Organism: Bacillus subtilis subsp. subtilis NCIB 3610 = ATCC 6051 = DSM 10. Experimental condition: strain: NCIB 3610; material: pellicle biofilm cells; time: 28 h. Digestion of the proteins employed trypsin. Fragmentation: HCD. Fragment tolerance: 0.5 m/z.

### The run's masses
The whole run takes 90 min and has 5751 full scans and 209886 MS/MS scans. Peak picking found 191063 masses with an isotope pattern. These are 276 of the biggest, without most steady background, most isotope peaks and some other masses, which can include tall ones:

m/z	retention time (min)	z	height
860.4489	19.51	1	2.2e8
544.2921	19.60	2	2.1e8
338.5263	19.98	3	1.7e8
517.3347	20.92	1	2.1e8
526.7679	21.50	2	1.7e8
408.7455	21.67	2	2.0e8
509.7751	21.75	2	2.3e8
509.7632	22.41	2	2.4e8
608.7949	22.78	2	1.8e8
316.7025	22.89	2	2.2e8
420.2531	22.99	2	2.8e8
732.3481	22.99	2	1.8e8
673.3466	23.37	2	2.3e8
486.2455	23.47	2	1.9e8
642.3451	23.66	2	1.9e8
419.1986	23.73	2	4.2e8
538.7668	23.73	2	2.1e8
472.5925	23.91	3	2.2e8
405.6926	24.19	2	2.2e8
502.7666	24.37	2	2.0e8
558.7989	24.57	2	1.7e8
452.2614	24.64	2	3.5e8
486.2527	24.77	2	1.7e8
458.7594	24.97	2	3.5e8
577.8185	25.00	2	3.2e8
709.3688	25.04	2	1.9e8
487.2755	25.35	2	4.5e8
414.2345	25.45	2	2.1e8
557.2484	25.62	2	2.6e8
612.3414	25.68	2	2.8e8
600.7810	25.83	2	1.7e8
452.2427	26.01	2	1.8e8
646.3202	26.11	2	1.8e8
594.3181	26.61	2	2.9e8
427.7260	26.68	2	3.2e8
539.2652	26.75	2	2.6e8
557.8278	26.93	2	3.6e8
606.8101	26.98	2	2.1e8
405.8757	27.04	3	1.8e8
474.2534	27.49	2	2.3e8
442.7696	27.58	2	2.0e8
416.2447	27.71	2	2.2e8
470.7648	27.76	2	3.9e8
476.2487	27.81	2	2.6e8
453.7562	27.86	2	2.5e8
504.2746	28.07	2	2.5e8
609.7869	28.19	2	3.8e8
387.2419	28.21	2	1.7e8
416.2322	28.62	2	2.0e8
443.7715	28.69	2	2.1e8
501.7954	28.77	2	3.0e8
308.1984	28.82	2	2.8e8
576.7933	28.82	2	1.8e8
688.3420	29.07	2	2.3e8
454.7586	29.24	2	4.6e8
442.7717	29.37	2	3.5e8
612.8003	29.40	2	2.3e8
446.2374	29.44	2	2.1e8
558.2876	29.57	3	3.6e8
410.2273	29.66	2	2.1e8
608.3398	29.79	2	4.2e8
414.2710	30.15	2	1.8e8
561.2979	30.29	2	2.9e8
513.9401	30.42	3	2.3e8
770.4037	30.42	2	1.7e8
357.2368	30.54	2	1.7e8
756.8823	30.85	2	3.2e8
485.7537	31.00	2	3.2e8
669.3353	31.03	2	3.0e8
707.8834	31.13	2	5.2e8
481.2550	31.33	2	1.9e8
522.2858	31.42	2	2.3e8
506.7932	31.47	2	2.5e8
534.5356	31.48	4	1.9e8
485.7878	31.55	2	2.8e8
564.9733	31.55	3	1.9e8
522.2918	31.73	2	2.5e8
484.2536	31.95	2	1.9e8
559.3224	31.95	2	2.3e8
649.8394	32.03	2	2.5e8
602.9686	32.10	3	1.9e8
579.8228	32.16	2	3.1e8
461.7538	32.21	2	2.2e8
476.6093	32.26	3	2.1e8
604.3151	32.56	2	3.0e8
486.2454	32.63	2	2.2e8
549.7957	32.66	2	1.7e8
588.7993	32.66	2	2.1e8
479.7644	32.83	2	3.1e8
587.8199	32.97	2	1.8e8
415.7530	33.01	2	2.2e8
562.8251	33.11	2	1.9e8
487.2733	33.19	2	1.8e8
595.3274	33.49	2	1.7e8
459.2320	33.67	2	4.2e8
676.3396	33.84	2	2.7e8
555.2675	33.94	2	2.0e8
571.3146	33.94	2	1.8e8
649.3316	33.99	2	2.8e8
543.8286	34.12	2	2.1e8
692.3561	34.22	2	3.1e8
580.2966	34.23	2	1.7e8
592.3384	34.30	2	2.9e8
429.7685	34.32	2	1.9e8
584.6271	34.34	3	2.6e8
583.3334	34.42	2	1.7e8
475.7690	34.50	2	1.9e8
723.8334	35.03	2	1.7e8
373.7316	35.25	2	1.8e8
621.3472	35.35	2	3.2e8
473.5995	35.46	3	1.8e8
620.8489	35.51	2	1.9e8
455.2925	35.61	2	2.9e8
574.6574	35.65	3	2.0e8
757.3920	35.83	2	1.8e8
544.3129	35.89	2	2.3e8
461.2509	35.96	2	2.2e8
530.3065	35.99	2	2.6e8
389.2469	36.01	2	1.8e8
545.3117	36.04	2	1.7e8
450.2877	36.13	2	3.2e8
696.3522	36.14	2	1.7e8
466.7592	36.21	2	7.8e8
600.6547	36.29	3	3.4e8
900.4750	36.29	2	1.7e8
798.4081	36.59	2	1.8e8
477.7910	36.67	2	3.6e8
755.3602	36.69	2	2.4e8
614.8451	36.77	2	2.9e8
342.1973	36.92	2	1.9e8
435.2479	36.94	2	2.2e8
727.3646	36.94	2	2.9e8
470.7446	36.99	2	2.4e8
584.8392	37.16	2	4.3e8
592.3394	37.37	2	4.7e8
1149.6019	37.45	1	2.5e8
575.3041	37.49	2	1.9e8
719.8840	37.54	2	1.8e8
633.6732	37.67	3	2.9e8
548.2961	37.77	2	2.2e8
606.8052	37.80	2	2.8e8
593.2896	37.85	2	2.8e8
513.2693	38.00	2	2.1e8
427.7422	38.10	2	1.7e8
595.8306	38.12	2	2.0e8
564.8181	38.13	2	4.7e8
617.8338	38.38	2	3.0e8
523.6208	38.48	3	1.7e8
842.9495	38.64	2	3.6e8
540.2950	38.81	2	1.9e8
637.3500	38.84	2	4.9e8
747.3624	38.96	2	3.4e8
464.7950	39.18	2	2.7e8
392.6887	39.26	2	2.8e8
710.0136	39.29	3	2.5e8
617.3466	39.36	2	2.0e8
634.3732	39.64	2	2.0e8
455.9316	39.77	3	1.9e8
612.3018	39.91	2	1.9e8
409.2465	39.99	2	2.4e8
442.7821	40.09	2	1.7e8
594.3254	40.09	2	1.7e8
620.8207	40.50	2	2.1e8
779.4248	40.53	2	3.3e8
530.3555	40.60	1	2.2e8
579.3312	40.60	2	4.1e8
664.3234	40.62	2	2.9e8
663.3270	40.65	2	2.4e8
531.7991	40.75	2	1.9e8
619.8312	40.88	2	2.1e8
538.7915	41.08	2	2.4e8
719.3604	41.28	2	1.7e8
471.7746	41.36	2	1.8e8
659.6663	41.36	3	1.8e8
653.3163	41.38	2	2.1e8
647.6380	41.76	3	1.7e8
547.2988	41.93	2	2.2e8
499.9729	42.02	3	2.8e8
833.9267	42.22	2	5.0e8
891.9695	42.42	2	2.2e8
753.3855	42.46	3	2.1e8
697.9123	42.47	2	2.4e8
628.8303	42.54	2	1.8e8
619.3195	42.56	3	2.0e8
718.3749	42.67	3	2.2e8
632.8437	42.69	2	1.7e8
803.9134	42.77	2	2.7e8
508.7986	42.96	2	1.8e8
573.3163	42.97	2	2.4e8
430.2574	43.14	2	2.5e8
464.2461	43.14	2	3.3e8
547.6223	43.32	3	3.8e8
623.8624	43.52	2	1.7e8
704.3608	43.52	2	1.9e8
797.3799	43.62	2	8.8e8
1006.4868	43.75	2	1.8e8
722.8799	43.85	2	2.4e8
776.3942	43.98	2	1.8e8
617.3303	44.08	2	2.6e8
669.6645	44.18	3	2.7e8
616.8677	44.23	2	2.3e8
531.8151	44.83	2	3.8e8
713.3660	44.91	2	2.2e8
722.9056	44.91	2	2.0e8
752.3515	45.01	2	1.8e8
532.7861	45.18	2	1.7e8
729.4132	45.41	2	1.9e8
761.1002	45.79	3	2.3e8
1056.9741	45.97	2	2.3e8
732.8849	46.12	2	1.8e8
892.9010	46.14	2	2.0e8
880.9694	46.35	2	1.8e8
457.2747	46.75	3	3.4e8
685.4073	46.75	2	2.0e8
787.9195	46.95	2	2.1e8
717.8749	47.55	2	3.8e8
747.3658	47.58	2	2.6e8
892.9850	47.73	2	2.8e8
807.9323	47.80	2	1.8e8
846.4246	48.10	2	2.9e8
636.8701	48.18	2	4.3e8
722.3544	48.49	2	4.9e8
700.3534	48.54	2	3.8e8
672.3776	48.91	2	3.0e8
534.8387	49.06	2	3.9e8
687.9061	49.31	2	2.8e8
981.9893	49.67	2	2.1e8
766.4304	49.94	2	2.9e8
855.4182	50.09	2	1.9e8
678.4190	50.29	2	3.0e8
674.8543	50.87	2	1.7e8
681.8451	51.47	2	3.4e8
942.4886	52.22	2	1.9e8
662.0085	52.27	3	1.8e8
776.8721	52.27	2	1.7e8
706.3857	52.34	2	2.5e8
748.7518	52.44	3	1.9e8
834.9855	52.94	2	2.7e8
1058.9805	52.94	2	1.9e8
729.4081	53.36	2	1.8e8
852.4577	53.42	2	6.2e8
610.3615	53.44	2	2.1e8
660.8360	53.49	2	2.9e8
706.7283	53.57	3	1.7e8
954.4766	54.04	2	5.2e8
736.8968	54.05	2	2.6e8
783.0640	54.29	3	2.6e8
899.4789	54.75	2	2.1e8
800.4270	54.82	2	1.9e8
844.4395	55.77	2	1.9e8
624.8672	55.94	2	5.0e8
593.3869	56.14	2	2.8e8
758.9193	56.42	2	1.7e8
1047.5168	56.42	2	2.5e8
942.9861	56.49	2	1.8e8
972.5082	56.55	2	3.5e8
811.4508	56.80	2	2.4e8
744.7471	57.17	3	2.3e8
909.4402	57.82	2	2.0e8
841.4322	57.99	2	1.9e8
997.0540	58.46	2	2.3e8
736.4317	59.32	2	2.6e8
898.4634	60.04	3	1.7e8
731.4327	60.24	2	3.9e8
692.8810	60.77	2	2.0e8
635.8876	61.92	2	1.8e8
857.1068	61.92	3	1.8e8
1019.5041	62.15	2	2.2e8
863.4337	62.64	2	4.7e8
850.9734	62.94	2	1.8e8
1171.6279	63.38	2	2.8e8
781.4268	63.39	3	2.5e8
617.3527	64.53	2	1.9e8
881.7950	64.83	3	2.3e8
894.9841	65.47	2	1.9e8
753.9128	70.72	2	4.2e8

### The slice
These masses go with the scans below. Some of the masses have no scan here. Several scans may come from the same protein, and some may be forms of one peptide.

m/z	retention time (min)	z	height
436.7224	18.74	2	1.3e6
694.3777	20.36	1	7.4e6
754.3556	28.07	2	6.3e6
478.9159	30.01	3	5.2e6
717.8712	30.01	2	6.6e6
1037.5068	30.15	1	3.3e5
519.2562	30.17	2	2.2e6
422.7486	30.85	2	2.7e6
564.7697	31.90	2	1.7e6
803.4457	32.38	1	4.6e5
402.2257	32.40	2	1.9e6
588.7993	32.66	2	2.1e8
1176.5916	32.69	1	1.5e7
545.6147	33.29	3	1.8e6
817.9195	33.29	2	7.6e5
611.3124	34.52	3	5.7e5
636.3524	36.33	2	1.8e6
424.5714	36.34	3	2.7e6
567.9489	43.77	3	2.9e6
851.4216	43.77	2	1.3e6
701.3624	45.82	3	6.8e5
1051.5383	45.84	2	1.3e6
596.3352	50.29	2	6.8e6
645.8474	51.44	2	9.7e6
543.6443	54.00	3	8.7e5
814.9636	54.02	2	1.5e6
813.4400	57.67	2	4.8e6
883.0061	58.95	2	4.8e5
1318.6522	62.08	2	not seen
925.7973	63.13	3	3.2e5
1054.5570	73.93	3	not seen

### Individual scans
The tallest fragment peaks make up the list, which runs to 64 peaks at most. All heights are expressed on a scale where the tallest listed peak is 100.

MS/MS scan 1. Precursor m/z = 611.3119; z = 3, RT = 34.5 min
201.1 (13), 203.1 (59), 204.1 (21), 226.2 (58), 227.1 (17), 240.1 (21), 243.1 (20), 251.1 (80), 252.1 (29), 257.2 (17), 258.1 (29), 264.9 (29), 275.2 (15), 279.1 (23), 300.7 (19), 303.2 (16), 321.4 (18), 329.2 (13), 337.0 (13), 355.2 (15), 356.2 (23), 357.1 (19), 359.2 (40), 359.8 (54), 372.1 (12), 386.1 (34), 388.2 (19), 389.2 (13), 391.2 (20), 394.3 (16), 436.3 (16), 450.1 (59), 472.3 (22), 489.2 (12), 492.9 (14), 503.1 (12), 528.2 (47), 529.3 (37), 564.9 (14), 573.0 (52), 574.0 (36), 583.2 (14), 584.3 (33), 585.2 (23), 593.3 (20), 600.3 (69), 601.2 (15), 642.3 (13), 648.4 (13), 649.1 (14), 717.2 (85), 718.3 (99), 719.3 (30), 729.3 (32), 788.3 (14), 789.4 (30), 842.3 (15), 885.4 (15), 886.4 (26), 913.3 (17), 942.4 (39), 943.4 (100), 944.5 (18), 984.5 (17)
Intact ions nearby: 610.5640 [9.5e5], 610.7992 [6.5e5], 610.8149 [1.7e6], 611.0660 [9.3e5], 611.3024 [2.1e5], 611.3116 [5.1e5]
Annotated peaks: b2 (201.1), y2 (303.2), y9(3+) (329.2), y9(2+) (492.9), y4 (503.1), y5 (600.3), y5 M+1 (601.2), y6 (729.3), y7 (842.3), y8 (913.3), y9 (984.5)
First choice: EAEQNLYAAIEPAEKR (98%)

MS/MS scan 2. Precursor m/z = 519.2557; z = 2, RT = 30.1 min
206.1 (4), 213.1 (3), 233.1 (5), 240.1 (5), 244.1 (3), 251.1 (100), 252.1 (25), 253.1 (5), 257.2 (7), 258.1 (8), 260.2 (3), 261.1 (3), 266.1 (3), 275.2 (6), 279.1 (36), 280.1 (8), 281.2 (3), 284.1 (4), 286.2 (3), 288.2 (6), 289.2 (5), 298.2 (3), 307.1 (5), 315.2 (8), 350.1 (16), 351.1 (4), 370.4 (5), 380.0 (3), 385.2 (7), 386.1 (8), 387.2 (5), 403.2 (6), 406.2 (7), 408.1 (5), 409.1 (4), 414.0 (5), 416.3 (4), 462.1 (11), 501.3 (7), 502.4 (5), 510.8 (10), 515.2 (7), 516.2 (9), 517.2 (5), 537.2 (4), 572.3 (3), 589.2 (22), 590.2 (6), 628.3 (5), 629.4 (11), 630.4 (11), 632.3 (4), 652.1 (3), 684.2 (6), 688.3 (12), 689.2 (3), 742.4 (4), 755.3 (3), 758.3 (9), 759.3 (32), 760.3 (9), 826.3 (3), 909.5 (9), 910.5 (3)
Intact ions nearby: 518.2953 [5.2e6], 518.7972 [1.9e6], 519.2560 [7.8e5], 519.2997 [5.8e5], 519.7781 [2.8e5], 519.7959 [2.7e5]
Annotated peaks: a2 (251.1), y2-18 (257.2), y2-17 (258.1), y2 (275.2), b2 (279.1), b3 (350.1), b3 M+1 (351.1), y3-18 (385.2), y3-17 (386.1), y3 (403.2), y4-17 (572.3), y4 (589.2), y4 M+1 (590.2), y5 (688.3), y5 M+1 (689.2), y6-17 (742.4), y6 (759.3), y6 M+1 (760.3)
First choice: DYAVWQQK (99%)

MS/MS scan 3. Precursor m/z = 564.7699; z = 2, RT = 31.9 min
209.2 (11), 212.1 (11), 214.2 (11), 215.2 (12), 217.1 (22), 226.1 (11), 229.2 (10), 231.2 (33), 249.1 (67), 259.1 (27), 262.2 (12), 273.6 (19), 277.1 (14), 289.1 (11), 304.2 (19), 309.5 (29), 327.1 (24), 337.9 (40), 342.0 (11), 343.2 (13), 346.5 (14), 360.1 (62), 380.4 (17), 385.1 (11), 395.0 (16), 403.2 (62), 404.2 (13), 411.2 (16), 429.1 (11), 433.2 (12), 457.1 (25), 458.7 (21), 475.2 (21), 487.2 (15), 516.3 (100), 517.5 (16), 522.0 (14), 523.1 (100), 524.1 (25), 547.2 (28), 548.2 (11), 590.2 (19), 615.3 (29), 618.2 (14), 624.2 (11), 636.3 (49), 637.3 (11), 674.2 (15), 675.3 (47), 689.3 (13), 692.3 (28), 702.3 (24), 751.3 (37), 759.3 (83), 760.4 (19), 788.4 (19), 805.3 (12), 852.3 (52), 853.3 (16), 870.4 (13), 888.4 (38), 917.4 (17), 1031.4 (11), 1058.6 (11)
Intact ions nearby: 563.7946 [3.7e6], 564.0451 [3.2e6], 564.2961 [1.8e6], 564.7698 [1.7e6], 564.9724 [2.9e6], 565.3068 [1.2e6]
Annotated peaks: a2 (249.1), y4(2+) (262.2), b2 (277.1), y2 (289.1), y3 (360.1), b4-18 (475.2), y4 (523.1), y4 M+1 (524.1), y5 (636.3), y5 M+1 (637.3), y6 (751.3), y7 (852.3), y7 M+1 (853.3)
First choice: EFTDLYANR (99%)

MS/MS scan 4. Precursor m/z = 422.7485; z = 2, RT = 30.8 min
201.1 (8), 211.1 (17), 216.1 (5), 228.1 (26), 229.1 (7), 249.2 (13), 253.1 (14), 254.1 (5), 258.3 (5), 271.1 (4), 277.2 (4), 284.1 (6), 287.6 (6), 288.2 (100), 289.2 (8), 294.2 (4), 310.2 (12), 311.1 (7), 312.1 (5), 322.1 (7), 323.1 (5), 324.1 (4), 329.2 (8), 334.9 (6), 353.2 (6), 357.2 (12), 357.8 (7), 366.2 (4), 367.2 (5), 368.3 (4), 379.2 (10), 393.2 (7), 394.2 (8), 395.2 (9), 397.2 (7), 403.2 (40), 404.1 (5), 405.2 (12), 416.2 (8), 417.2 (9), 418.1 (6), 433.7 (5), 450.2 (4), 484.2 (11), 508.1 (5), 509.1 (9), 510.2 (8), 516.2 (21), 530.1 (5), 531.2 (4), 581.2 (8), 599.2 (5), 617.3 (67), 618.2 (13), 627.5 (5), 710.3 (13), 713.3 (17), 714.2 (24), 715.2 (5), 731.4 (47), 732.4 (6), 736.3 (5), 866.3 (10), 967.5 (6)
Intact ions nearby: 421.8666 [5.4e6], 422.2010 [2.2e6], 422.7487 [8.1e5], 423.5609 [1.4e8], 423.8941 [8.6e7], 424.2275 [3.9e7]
Annotated peaks: b2-17 (211.1), b2 (228.1), y2-17 (271.1), y2 (288.2), b3 (329.2), y6-18(2+) (357.2), y6(2+) (366.2), y3 (403.2), y3 M+1 (404.1), y4 (516.2), y5 (617.3), y5 M+1 (618.2), y6-18 (713.3), y6-17 (714.2), y6-17 M+1 (715.2), y6 (731.4), y6 M+1 (732.4)
First choice: LNTIDLR (99%)

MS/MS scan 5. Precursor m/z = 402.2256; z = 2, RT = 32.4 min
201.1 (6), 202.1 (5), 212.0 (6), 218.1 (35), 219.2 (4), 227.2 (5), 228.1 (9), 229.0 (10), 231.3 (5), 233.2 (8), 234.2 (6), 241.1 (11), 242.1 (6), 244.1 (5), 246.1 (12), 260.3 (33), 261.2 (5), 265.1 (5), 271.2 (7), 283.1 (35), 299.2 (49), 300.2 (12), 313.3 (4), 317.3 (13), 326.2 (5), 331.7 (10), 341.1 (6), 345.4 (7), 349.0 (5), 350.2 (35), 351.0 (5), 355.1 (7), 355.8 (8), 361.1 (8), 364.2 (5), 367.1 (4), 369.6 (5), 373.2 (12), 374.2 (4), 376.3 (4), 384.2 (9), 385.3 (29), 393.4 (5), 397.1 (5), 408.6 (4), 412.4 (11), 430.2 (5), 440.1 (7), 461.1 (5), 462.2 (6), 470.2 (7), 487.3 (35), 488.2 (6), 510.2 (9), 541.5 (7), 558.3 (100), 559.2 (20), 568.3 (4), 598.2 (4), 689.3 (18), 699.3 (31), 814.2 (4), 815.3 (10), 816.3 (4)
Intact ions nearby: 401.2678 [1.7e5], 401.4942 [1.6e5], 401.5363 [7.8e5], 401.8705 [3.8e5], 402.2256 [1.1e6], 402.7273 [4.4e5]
Annotated peaks: a2 (218.1), b2-18 (228.1), b2-17 (229.0), b2 (246.1), y2 (260.3), y3 (373.2), y3 M+1 (374.2), y4-17 (470.2), y4 (487.3), y4 M+1 (488.2), y5 (558.3), y5 M+1 (559.2), y6 (689.3)
First choice: NMANLLK (99%)

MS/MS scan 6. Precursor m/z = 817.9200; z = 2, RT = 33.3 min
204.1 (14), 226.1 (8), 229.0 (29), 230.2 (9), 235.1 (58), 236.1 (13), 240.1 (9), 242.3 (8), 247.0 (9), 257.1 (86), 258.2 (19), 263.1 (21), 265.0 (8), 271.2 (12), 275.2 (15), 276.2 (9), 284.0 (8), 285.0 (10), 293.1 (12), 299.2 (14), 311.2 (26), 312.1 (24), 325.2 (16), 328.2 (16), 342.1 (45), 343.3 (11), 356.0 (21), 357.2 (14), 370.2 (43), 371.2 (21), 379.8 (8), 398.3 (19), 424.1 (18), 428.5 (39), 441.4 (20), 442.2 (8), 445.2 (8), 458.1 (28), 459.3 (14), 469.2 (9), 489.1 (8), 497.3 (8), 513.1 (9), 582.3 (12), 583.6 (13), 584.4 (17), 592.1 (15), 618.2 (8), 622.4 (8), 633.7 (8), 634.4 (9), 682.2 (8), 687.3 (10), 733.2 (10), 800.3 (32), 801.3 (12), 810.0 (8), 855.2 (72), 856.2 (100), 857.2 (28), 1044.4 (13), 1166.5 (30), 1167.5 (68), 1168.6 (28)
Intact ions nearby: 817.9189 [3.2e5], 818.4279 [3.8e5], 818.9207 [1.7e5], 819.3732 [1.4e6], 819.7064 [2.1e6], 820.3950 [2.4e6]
Annotated peaks: a4 (229.0), b4 (257.1), a5 (342.1), b5 (370.2), y4 (458.1), b6 (469.2), y11(2+) (633.7), y7 (855.2), y10 (1166.5)
First choice: AGGAIVPVDPHYPADR (90%)

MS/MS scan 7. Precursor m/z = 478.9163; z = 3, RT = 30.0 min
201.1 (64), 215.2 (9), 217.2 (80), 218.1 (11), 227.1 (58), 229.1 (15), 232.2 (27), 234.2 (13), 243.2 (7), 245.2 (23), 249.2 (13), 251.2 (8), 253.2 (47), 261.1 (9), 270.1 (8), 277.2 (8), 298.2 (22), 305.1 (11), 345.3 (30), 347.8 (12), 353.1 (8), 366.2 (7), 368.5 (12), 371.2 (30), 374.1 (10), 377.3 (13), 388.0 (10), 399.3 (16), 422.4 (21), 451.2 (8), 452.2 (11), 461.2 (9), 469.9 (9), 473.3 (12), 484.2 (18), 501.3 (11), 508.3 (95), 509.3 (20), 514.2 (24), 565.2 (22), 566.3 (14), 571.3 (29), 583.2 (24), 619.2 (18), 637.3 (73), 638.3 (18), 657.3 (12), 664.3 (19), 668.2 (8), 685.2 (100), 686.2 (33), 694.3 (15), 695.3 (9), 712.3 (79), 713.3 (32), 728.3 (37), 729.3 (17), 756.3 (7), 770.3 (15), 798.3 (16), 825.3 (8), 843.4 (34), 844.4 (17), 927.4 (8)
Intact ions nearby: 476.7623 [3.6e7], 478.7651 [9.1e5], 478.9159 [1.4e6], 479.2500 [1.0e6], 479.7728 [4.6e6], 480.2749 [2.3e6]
Annotated peaks: y2 (232.2), b2-17 (253.2), b2 (270.1), y3 (345.3), a3 (371.2), b3 (399.3), y8(2+) (461.2), p-18(3+) (473.3), y4 (508.3), y4 M+1 (509.3), b4 (514.2), b5 (571.3), y10(2+) (583.2), y5 (637.3), y5 M+1 (638.3), b6-17 (668.2), b6 (685.2), b6 M+1 (686.2), b7 (798.3), b8 (927.4)
First choice: RLEDGNIEYIGR (99%)

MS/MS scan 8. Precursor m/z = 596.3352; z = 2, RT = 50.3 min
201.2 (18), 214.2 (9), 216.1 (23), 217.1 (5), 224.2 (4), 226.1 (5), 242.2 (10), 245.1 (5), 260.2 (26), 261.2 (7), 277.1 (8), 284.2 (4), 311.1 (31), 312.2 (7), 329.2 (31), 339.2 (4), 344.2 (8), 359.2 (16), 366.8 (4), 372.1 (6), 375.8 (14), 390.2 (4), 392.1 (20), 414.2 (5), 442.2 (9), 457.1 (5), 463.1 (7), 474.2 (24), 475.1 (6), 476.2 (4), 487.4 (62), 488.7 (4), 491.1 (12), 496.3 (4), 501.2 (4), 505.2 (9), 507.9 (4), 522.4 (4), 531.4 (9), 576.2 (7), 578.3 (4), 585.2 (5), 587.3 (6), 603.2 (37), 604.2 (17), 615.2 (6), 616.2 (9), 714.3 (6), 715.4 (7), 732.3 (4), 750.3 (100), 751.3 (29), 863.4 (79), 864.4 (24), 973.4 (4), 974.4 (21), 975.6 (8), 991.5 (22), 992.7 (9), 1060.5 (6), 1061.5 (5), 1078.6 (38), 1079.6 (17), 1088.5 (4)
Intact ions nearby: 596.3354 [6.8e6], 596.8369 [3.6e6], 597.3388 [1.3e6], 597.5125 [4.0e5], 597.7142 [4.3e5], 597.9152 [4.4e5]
Annotated peaks: b2 (201.2), y2-18 (242.2), y2 (260.2), b3-18 (311.1), b3 (329.2), y3 (359.2), y6(2+) (375.8), a4 (414.2), b4 (442.2), y4-17 (457.1), y4 (474.2), y4 M+1 (475.1), y8-18(2+) (487.4), y8(2+) (496.3), y5-18 (585.2), p-18(2+) (587.3), y5 (603.2), y5 M+1 (604.2), y6-18 (732.3), y6 (750.3), y6 M+1 (751.3), y7 (863.4), y7 M+1 (864.4), y8-18 (973.4), y8-17 (974.4), y8-17 M+1 (975.6), y8 (991.5), y8 M+1 (992.7), y9-18 (1060.5), y9 (1078.6), y9 M+1 (1079.6)
First choice: LSQLFEDVLK (99%)

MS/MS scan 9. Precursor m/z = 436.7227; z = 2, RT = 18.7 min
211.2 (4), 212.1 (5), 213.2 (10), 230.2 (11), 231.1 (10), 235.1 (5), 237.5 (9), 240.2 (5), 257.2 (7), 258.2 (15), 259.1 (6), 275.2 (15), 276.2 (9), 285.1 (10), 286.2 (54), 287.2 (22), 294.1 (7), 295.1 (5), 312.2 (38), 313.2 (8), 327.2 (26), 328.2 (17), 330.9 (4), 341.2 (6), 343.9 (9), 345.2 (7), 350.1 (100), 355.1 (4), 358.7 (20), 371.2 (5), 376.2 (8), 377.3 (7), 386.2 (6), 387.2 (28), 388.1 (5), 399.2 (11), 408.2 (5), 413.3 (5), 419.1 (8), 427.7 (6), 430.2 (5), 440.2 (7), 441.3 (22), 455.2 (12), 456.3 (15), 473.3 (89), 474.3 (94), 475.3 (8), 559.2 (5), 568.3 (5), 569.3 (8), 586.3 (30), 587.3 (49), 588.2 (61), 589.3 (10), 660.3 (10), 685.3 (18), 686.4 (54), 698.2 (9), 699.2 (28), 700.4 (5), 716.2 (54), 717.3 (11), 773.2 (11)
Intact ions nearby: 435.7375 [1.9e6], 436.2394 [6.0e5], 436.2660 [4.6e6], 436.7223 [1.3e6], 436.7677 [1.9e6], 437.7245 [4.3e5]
Annotated peaks: a3 (257.2), b3 (285.1), y2-18 (294.1), y2 (312.2), y5(2+) (358.7), y6(2+) (408.2), y3 (441.3), y4 (588.2), y4 M+1 (589.3), b6 (698.2), y5-17 (699.2), y5-17 M+1 (700.4), y5 (716.2), y5 M+1 (717.3)
First choice: GVQFEHR (99%)

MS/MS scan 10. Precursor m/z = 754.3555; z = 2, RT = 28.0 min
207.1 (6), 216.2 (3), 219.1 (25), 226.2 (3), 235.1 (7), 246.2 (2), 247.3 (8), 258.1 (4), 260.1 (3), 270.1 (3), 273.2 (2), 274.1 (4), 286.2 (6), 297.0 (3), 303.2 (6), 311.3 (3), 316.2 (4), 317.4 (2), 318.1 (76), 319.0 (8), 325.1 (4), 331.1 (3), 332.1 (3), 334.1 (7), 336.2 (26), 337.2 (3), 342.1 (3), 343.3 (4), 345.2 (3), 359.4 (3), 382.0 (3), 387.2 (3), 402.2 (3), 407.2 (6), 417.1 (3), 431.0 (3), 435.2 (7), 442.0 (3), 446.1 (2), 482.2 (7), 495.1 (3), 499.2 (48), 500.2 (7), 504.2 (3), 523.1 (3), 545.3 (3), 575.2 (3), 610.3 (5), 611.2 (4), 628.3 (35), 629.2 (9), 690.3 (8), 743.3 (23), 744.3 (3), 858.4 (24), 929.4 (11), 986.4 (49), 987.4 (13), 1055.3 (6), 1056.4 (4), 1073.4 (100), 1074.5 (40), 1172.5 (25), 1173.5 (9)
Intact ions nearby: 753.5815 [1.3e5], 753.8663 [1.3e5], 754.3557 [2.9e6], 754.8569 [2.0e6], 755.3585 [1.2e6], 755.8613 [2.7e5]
Annotated peaks: y2-17 (286.2), y2 (303.2), b3-18 (318.1), b3 (336.2), y3 (402.2), a4 (407.2), b4-18 (417.1), b4 (435.2), y4-17 (482.2), y4 (499.2), y4 M+1 (500.2), b5-18 (504.2), y5-18 (610.3), y5 (628.3), y5 M+1 (629.2), y6 (743.3), y6 M+1 (744.3), y7 (858.4), y8 (929.4), y9 (986.4), y9 M+1 (987.4), y10 (1073.4), y10 M+1 (1074.5), y11 (1172.5), y11 M+1 (1173.5)
First choice: TSFVSGADDEPVQR (99%)

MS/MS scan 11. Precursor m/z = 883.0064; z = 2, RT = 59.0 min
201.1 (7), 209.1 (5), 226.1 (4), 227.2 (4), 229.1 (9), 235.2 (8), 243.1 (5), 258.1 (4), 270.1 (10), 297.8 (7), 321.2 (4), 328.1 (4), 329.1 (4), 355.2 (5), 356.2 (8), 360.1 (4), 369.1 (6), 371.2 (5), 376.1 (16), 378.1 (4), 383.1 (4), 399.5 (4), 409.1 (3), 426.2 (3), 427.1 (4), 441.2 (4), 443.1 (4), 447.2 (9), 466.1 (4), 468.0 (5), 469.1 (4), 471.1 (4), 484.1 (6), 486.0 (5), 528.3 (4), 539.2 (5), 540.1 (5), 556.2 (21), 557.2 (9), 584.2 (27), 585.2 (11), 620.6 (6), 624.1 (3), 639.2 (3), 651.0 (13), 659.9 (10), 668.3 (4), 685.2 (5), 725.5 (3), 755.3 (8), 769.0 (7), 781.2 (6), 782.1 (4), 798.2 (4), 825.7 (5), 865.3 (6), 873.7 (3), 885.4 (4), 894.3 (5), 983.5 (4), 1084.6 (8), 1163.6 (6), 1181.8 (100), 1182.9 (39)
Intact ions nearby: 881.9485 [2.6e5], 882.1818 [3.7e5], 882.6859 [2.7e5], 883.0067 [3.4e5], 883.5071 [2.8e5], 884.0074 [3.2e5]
Annotated peaks: a2 (201.1), b2 (229.1), y2-18 (270.1), b3 (376.1), b4 (447.2), a5 (556.2), b5 (584.2), b5 M+1 (585.2), y12-18(2+) (651.0), y12(2+) (659.9), y7 (755.3), y14(2+) (769.0), y9 (983.5), y10 (1084.6), y11 (1181.8), y11 M+1 (1182.9)
First choice: DIFAHPTVEGLALIIR (99%)

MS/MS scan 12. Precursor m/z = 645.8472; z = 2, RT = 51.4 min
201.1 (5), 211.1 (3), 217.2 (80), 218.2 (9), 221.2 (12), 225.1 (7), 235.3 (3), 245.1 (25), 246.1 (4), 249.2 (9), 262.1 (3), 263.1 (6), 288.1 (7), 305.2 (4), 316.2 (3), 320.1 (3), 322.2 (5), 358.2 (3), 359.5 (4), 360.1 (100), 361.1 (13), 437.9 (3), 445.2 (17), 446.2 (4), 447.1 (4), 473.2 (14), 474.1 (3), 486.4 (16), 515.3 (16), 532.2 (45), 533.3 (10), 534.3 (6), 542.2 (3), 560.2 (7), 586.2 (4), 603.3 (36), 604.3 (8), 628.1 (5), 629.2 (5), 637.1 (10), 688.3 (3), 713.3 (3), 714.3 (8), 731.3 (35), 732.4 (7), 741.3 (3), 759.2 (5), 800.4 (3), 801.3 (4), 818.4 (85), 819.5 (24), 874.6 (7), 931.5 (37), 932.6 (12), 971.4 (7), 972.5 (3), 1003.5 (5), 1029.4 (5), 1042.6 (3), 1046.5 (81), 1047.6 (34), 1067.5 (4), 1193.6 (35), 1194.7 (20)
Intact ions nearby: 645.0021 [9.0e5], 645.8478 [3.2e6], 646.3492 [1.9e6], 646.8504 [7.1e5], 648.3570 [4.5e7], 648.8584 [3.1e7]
Annotated peaks: a2 (217.2), b2 (245.1), y2-17 (305.2), y2 (322.2), b3 (360.1), b3 M+1 (361.1), a4 (445.2), b4 (473.2), b4 M+1 (474.1), y4-17 (515.3), y4 (532.2), y4 M+1 (533.3), b5-18 (542.2), b5 (560.2), y5-17 (586.2), y5 (603.3), y5 M+1 (604.3), p-18(2+) (637.1), b6 (688.3), y6-18 (713.3), y6-17 (714.3), y6 (731.3), y6 M+1 (732.4), b7-18 (741.3), b7 (759.2), y7-18 (800.4), y7-17 (801.3), y7 (818.4), y7 M+1 (819.5), y8 (931.5), y8 M+1 (932.6), y9-17 (1029.4), y9 (1046.5), y9 M+1 (1047.6), y10 (1193.6), y10 M+1 (1194.7)
First choice: PFDLSQAPLFR (99%)

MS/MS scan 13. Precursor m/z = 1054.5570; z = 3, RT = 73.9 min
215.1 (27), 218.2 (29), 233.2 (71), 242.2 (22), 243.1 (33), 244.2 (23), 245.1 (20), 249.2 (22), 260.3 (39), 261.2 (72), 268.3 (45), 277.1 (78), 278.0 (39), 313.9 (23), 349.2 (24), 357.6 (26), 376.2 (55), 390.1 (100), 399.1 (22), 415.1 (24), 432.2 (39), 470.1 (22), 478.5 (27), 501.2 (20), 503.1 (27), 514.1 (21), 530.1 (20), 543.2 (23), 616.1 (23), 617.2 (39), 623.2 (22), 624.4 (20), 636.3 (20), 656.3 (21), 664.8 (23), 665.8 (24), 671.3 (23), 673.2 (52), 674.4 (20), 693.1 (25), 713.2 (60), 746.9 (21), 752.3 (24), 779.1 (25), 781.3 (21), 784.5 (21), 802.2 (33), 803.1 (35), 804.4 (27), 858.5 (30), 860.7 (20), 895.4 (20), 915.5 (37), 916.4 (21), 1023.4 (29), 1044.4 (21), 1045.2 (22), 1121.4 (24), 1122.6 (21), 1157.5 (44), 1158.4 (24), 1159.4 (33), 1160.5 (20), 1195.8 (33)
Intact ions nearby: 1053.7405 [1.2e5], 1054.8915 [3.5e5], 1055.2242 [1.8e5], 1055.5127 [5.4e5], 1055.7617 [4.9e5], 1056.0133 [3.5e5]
Annotated peaks: y2 (218.2), b2 (277.1), b3 (376.2), y4 (432.2), y6 (616.1), b5 (617.2), y7-17 (656.3), y7 (673.2), y7 M+1 (674.4), y14(2+) (713.2), y8 (802.2), b7 (858.5), y9 (915.5), y9 M+1 (916.4), y10 (1044.4), y11 (1157.5), y11 M+1 (1158.4), b10 (1159.4), b10 M+1 (1160.5)
First choice: IYVLQQLDEGVAYNMPAVLELEGALDVAK (99%)

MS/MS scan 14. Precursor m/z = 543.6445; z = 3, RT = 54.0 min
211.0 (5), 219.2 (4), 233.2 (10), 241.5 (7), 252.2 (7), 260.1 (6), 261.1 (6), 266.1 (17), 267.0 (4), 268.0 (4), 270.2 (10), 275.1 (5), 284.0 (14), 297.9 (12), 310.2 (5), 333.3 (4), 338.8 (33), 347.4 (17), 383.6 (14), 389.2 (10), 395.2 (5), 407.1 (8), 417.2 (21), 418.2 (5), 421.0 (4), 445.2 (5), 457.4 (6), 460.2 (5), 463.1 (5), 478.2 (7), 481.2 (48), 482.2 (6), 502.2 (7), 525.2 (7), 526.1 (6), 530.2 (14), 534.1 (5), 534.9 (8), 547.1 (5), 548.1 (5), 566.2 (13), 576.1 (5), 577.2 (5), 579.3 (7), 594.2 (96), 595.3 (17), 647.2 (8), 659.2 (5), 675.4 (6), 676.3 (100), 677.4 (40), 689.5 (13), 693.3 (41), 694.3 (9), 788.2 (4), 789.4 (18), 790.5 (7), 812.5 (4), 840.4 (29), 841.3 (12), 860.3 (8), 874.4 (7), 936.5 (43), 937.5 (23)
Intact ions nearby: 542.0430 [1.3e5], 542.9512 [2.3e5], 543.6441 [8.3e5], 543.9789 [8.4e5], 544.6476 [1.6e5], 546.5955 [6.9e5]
Annotated peaks: y2 (260.1), b2 (266.1), b5(2+) (297.9), y6(2+) (338.8), b6(2+) (347.4), y3-18 (389.2), y7(2+) (395.2), y3 (407.1), b4-18 (463.1), y4 (478.2), b4 (481.2), b4 M+1 (482.2), b5-17 (577.2), y5 (579.3), b5 (594.2), b5 M+1 (595.3), y6 (676.3), y6 M+1 (677.4), b6 (693.3), b6 M+1 (694.3), y7 (789.4), y7 M+1 (790.5), b7 (840.4), b7 M+1 (841.3), y8 (936.5), y8 M+1 (937.5)
First choice: HQTNIVFLPTAFIK (99%)

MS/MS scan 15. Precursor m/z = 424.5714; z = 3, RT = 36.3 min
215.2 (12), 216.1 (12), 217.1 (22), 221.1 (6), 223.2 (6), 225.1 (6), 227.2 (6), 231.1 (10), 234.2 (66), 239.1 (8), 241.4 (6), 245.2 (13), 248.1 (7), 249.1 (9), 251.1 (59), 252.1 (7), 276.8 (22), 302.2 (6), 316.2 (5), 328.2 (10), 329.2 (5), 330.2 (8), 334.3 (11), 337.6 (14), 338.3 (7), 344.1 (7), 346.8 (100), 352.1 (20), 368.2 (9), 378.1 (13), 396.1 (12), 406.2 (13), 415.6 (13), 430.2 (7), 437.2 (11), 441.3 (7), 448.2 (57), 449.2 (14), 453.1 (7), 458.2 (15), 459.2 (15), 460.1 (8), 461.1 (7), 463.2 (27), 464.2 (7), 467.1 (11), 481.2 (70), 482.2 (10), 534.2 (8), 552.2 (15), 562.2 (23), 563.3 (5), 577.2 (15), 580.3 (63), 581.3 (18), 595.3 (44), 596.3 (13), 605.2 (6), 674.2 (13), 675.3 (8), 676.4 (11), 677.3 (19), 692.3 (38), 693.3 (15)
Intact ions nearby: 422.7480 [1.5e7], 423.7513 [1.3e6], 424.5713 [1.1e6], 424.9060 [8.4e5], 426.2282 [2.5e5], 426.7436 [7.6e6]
Annotated peaks: y2-18 (216.1), a2 (223.2), y2 (234.2), b2 (251.1), y6(2+) (346.8), b3 (352.1), y7(2+) (396.1), y4-18 (430.2), y4 (448.2), y4 M+1 (449.2), b8(2+) or b4-18 (463.2), b4 (481.2), b4 M+1 (482.2), b5-18 (562.2), b5 (580.3), b5 M+1 (581.3), y5 (595.3), y5 M+1 (596.3), b6 (677.3), y6 (692.3), y6 M+1 (693.3)
First choice: IHTEVPFTLSK (99%)

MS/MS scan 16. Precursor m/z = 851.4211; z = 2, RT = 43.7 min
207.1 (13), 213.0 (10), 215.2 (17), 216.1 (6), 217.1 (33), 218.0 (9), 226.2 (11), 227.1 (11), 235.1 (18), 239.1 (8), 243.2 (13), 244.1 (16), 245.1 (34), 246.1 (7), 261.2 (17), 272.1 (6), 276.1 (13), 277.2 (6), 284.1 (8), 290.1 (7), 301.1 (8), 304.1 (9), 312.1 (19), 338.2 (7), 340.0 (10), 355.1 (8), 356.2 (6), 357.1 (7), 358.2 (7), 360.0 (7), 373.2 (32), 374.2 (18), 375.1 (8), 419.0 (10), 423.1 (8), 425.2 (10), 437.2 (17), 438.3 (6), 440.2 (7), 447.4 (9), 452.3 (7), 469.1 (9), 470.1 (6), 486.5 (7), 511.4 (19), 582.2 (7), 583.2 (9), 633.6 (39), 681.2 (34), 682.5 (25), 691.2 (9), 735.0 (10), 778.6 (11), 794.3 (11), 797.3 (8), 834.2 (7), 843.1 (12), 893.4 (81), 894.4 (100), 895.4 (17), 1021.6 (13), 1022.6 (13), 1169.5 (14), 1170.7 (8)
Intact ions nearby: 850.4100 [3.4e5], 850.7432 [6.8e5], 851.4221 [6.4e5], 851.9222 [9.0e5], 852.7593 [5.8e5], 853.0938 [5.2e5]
Annotated peaks: a2 (207.1), b2-18 (217.1), b2 (235.1), b3-18 (304.1), y2 (338.2), b4 (437.2), b4 M+1 (438.3), y7(2+) (447.4), y3-17 (452.3), y3 (469.1), y8(2+) or b9(2+) (511.4), y4 (582.2), y10(2+) (633.6), b6 (681.2), y7 (893.4), y8 (1021.6)
First choice: FSSDPFKPDVIMYR (99%)

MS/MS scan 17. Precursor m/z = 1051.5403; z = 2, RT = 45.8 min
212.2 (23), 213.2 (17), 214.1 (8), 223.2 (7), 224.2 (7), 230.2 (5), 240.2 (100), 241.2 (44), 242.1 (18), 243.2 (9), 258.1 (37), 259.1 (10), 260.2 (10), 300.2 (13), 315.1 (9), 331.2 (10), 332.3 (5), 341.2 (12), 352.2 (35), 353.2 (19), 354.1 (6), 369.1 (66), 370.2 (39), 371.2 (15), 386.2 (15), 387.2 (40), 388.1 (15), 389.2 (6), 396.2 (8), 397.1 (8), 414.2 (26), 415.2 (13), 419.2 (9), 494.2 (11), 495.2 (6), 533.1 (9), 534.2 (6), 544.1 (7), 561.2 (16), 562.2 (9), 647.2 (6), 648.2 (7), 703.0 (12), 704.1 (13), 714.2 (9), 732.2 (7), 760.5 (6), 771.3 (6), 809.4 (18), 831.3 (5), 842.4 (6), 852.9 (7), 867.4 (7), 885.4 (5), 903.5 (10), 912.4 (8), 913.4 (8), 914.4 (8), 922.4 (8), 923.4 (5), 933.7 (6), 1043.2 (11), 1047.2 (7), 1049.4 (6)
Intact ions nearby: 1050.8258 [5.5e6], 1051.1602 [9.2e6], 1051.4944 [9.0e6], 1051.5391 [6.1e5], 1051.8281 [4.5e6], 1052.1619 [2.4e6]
Annotated peaks: b3-18 (352.2), y4-18 (414.2), y7 (647.2), y8 (760.5), b10-17 (1049.4)
First choice: QLQPC(+57.02)GVPGELYISGASVAR (90%)

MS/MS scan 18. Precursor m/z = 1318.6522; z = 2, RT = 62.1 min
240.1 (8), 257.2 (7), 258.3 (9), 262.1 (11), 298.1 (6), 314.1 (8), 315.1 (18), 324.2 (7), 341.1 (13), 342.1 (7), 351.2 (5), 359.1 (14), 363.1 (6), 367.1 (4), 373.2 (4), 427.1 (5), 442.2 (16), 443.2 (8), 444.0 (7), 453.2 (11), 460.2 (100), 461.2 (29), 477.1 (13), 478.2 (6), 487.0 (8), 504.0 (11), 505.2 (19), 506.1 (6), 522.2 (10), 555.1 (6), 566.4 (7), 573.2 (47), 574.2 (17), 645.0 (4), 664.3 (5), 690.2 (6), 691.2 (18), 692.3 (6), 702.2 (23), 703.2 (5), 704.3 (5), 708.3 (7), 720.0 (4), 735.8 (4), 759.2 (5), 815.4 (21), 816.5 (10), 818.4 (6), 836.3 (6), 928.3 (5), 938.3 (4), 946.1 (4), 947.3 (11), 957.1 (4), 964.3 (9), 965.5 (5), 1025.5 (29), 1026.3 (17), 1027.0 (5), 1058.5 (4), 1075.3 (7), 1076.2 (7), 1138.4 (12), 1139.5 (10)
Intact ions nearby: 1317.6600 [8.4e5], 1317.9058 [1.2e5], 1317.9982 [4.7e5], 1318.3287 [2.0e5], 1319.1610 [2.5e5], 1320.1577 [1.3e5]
Annotated peaks: b2-18 (240.1), b2 (258.3), y2 (262.1), b3-18 (341.1), b3 (359.1), y3 (363.1), y4-18 (442.2), y4 (460.2), y4 M+1 (461.2), b4-18 (504.0), b4-17 (505.2), b4-17 M+1 (506.1), b4 (522.2), y5 (573.2), y5 M+1 (574.2), b5-18 (690.2), b5-17 (691.2), b5-17 M+1 (692.3), y6 (702.2), y6 M+1 (703.2), b5 (708.3), y7 (815.4), y7 M+1 (816.5), b6-18 (818.4), b6 (836.3), y8 (928.3), b7-17 (947.3), b7 (964.3), b7 M+1 (965.5), y9 (1025.5), y9 M+1 (1026.3), b8-17 (1075.3)
First choice: QETYWQQQFSGDLPILELPTDK (99%)

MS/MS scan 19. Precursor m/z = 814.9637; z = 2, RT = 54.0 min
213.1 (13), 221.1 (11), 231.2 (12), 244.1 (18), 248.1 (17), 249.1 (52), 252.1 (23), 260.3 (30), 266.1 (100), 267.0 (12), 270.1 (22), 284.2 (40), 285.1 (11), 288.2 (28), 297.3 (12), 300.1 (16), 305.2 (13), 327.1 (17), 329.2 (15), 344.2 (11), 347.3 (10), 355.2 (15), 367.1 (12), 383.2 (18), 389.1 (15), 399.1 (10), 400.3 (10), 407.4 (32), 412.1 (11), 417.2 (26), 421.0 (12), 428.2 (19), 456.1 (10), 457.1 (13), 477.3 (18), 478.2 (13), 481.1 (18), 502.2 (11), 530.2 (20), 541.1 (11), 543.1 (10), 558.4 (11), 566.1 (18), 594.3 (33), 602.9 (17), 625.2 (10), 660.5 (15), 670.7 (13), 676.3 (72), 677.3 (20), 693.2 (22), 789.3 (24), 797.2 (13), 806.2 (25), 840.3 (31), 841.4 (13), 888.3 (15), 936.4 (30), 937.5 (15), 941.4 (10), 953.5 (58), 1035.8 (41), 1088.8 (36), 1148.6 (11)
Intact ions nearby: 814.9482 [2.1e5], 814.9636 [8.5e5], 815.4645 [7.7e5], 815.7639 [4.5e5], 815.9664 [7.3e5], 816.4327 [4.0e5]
The same neutral mass as scan 14, at another charge and at about the same time. Recurring here: that scan's b5, b6, b7, y2, y3, y6, y7 and y8.
Annotated peaks: b2-18 (248.1), b2-17 (249.1), y2 (260.3), b2 (266.1), b3 (367.1), y3-18 (389.1), y3 (407.4), b4 (481.1), b5 (594.3), y6 (676.3), y6 M+1 (677.3), b6 (693.2), y7 (789.3), p-18(2+) (806.2), b7 (840.3), b7 M+1 (841.4), y8 (936.4), y8 M+1 (937.5), b8 (953.5), y9 (1035.8), y10 (1148.6)
First choice: HQTNIVFLPTAFIK (99%)

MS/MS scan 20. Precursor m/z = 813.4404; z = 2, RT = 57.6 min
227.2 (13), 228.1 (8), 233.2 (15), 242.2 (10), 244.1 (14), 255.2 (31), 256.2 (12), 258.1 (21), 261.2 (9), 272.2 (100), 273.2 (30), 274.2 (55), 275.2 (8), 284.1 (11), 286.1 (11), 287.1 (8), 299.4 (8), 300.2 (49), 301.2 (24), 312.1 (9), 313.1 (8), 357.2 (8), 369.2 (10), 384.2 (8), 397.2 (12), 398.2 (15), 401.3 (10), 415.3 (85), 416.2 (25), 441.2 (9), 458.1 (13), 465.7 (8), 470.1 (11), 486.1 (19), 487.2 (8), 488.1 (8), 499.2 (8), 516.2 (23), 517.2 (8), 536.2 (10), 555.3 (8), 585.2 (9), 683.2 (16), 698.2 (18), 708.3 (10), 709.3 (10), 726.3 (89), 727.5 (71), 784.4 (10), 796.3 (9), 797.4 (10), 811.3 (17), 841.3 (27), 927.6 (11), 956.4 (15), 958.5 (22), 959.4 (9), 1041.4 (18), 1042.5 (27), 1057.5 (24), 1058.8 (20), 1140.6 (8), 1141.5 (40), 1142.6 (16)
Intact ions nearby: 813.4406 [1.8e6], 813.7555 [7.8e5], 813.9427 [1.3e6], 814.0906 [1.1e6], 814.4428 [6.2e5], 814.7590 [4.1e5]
Annotated peaks: a2 (272.2), b2 (300.2), y4-18 (397.2), y4-17 (398.2), y4 (415.3), y4 M+1 (416.2), a3 (458.1), b3 (486.1), b3 M+1 (487.2), y5-17 (499.2), y5 (516.2), y5 M+1 (517.2), b4 (585.2), y7 (726.3), y10 (1041.4), y11 (1140.6)
First choice: WIWVDSIPLTPNGK (90%)

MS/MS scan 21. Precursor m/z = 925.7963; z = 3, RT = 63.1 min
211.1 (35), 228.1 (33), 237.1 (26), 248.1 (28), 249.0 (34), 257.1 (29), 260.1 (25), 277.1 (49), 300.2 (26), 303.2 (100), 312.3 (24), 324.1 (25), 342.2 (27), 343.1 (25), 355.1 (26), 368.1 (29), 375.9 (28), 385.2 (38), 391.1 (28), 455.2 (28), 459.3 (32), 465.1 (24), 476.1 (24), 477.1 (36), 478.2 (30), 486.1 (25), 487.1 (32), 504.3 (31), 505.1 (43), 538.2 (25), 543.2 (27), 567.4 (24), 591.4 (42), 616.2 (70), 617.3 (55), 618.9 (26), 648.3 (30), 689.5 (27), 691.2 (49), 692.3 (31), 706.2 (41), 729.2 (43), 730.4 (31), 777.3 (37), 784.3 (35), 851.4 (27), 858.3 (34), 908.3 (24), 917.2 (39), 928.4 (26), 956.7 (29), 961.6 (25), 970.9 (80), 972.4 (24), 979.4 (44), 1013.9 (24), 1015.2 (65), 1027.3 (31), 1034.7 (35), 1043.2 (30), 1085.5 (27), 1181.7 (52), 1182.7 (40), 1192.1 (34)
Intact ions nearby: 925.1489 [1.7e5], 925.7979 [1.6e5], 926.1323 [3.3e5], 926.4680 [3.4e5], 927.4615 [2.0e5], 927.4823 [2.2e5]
Annotated peaks: y4(2+) (260.1), y2 (303.2), b3-18 (324.1), b3 (342.2), y8(2+) (486.1), b4 (505.1), b8(2+) (538.2), y10(2+) (591.4), y5 (616.2), y11(2+) (648.3), b5 (691.2), y6 (729.2), y14(2+) (777.3), y15(2+) (851.4), y7 (858.3), y17(2+) (979.4), y18(2+) (1043.2), y10 (1181.7), y10 M+1 (1182.7)
First choice: (-17.03)-QETYWQQQFSGDLPILELPTDKR (99%)

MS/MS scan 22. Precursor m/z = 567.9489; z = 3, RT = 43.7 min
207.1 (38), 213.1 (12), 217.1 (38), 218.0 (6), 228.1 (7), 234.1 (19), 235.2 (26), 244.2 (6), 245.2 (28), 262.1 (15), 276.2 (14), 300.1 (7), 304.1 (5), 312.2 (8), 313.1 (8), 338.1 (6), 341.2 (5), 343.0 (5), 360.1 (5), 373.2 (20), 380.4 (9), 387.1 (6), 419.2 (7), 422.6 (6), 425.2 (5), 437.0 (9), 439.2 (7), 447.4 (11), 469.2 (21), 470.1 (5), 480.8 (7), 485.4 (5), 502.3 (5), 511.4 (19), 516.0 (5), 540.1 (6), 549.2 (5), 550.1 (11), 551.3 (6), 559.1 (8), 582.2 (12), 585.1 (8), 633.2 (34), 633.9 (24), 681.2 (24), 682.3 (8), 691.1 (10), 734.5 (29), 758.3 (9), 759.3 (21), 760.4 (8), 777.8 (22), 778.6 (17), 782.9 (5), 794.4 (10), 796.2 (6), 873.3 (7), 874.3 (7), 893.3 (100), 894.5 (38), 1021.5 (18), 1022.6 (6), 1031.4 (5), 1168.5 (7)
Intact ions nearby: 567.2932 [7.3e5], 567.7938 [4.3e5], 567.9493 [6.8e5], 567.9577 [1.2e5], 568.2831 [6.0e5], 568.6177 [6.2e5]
Same neutral mass as scan 16, in a different charge state and at about the same time. Shared peaks include that scan's b4, y2, y3, y4, y7, y7(2+) and y10(2+).
Annotated peaks: a2 (207.1), b2-18 (217.1), b2 or y3(2+) (235.2), b3-18 (304.1), y2 (338.1), b4-18 (419.2), b4 (437.0), y7(2+) (447.4), y3 (469.2), y3 M+1 (470.1), y8(2+) or b9(2+) (511.4), y4 (582.2), y9(2+) (585.1), y10(2+) (633.2), b6 or y5 (681.2), y11(2+) (691.1), y12(2+) (734.5), y13(2+) (777.8), y6 (796.2), y7 (893.3), y7 M+1 (894.5), y8 or b9 (1021.5), y9 (1168.5)
First choice: FSSDPFKPDVIMYR (99%)

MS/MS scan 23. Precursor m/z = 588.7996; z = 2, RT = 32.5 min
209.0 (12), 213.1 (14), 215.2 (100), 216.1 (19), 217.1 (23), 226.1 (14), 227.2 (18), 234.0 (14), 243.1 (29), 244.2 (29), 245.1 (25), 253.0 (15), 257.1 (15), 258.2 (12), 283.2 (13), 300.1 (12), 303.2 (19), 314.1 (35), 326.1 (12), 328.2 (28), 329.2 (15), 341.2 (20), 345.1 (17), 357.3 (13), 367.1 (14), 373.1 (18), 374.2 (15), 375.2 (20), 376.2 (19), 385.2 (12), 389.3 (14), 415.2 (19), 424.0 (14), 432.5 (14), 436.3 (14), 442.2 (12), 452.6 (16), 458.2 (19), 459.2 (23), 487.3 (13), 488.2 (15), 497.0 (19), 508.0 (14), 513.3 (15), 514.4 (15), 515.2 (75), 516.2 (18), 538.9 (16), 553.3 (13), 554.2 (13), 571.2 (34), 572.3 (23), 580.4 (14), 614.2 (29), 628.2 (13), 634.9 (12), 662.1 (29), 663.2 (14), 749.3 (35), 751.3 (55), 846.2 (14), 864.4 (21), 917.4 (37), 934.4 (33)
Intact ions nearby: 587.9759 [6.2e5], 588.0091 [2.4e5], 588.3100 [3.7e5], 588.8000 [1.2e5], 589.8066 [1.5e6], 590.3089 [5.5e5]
Annotated peaks: a2 (215.2), b2 (243.1), y3 (303.2), b3 (314.1), y7(2+) (375.2), y5 (515.2), y5 M+1 (516.2), y7 (749.3), y9-17 (917.4), y9 (934.4)
First choice: ELANSFPDGVK (99%)

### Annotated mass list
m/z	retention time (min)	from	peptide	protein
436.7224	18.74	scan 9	GVQFEHR	ppsD
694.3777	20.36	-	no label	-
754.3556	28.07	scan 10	TSFVSGADDEPVQR	ppsD
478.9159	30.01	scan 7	RLEDGNIEYIGR	ppsD
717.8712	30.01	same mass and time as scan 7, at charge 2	RLEDGNIEYIGR	ppsD
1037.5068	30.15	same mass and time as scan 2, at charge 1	DYAVWQQK	ppsD
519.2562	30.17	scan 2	DYAVWQQK	ppsD
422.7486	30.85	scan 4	LNTIDLR	ppsD
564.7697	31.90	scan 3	EFTDLYANR	ppsD
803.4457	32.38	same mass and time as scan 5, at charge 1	NMANLLK	ppsD
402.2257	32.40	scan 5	NMANLLK	ppsD
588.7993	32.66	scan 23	ELANSFPDGVK	ppsD
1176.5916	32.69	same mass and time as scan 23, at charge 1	ELANSFPDGVK	ppsD
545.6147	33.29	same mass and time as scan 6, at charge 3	AGGAIVPVDPHYPADR	ppsD
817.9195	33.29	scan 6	AGGAIVPVDPHYPADR	ppsD
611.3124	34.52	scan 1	EAEQNLYAAIEPAEKR	ppsD
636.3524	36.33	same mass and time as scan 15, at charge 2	IHTEVPFTLSK	ppsD
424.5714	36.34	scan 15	IHTEVPFTLSK	ppsD
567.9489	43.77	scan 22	FSSDPFKPDVIMYR	ppsD
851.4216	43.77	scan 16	FSSDPFKPDVIMYR	ppsD
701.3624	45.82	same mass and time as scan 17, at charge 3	QLQPC(+57.02)GVPGELYISGASVAR	ppsD
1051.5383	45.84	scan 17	QLQPC(+57.02)GVPGELYISGASVAR	ppsD
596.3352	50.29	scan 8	LSQLFEDVLK	ppsD
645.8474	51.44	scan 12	PFDLSQAPLFR	ppsD (or a close relative)
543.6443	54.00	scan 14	HQTNIVFLPTAFIK	ppsD
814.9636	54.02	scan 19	HQTNIVFLPTAFIK	ppsD
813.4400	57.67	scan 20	WIWVDSIPLTPNGK	ppsD
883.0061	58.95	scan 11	DIFAHPTVEGLALIIR	ppsD
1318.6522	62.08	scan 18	QETYWQQQFSGDLPILELPTDK	ppsD
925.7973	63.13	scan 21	(-17.03)-QETYWQQQFSGDLPILELPTDKR	ppsD
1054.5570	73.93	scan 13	IYVLQQLDEGVAYNMPAVLELEGALDVAK	ppsD

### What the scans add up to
- Scans 1, 2, 3, 4, 5, 6, 7, 8, 9, 10, 11, 12, 13, 14, 15, 16, 17, 18, 19, 20, 21, 22 and 23: 21 peptides of Plipastatin synthase subunit D (ppsD, P94459). These scans cover residues 536-551, 619-632, 692-705, 712-722, 794-813, 826-839, 846-857, 911-917, 933-946, 975-984, 1023-1054, 1066-1094, 1111-1135, 1145-1155, 1188-1196, 1207-1214 and 1224-1246 of its 3603 residues. 1 of the peptides could also come from a close relative.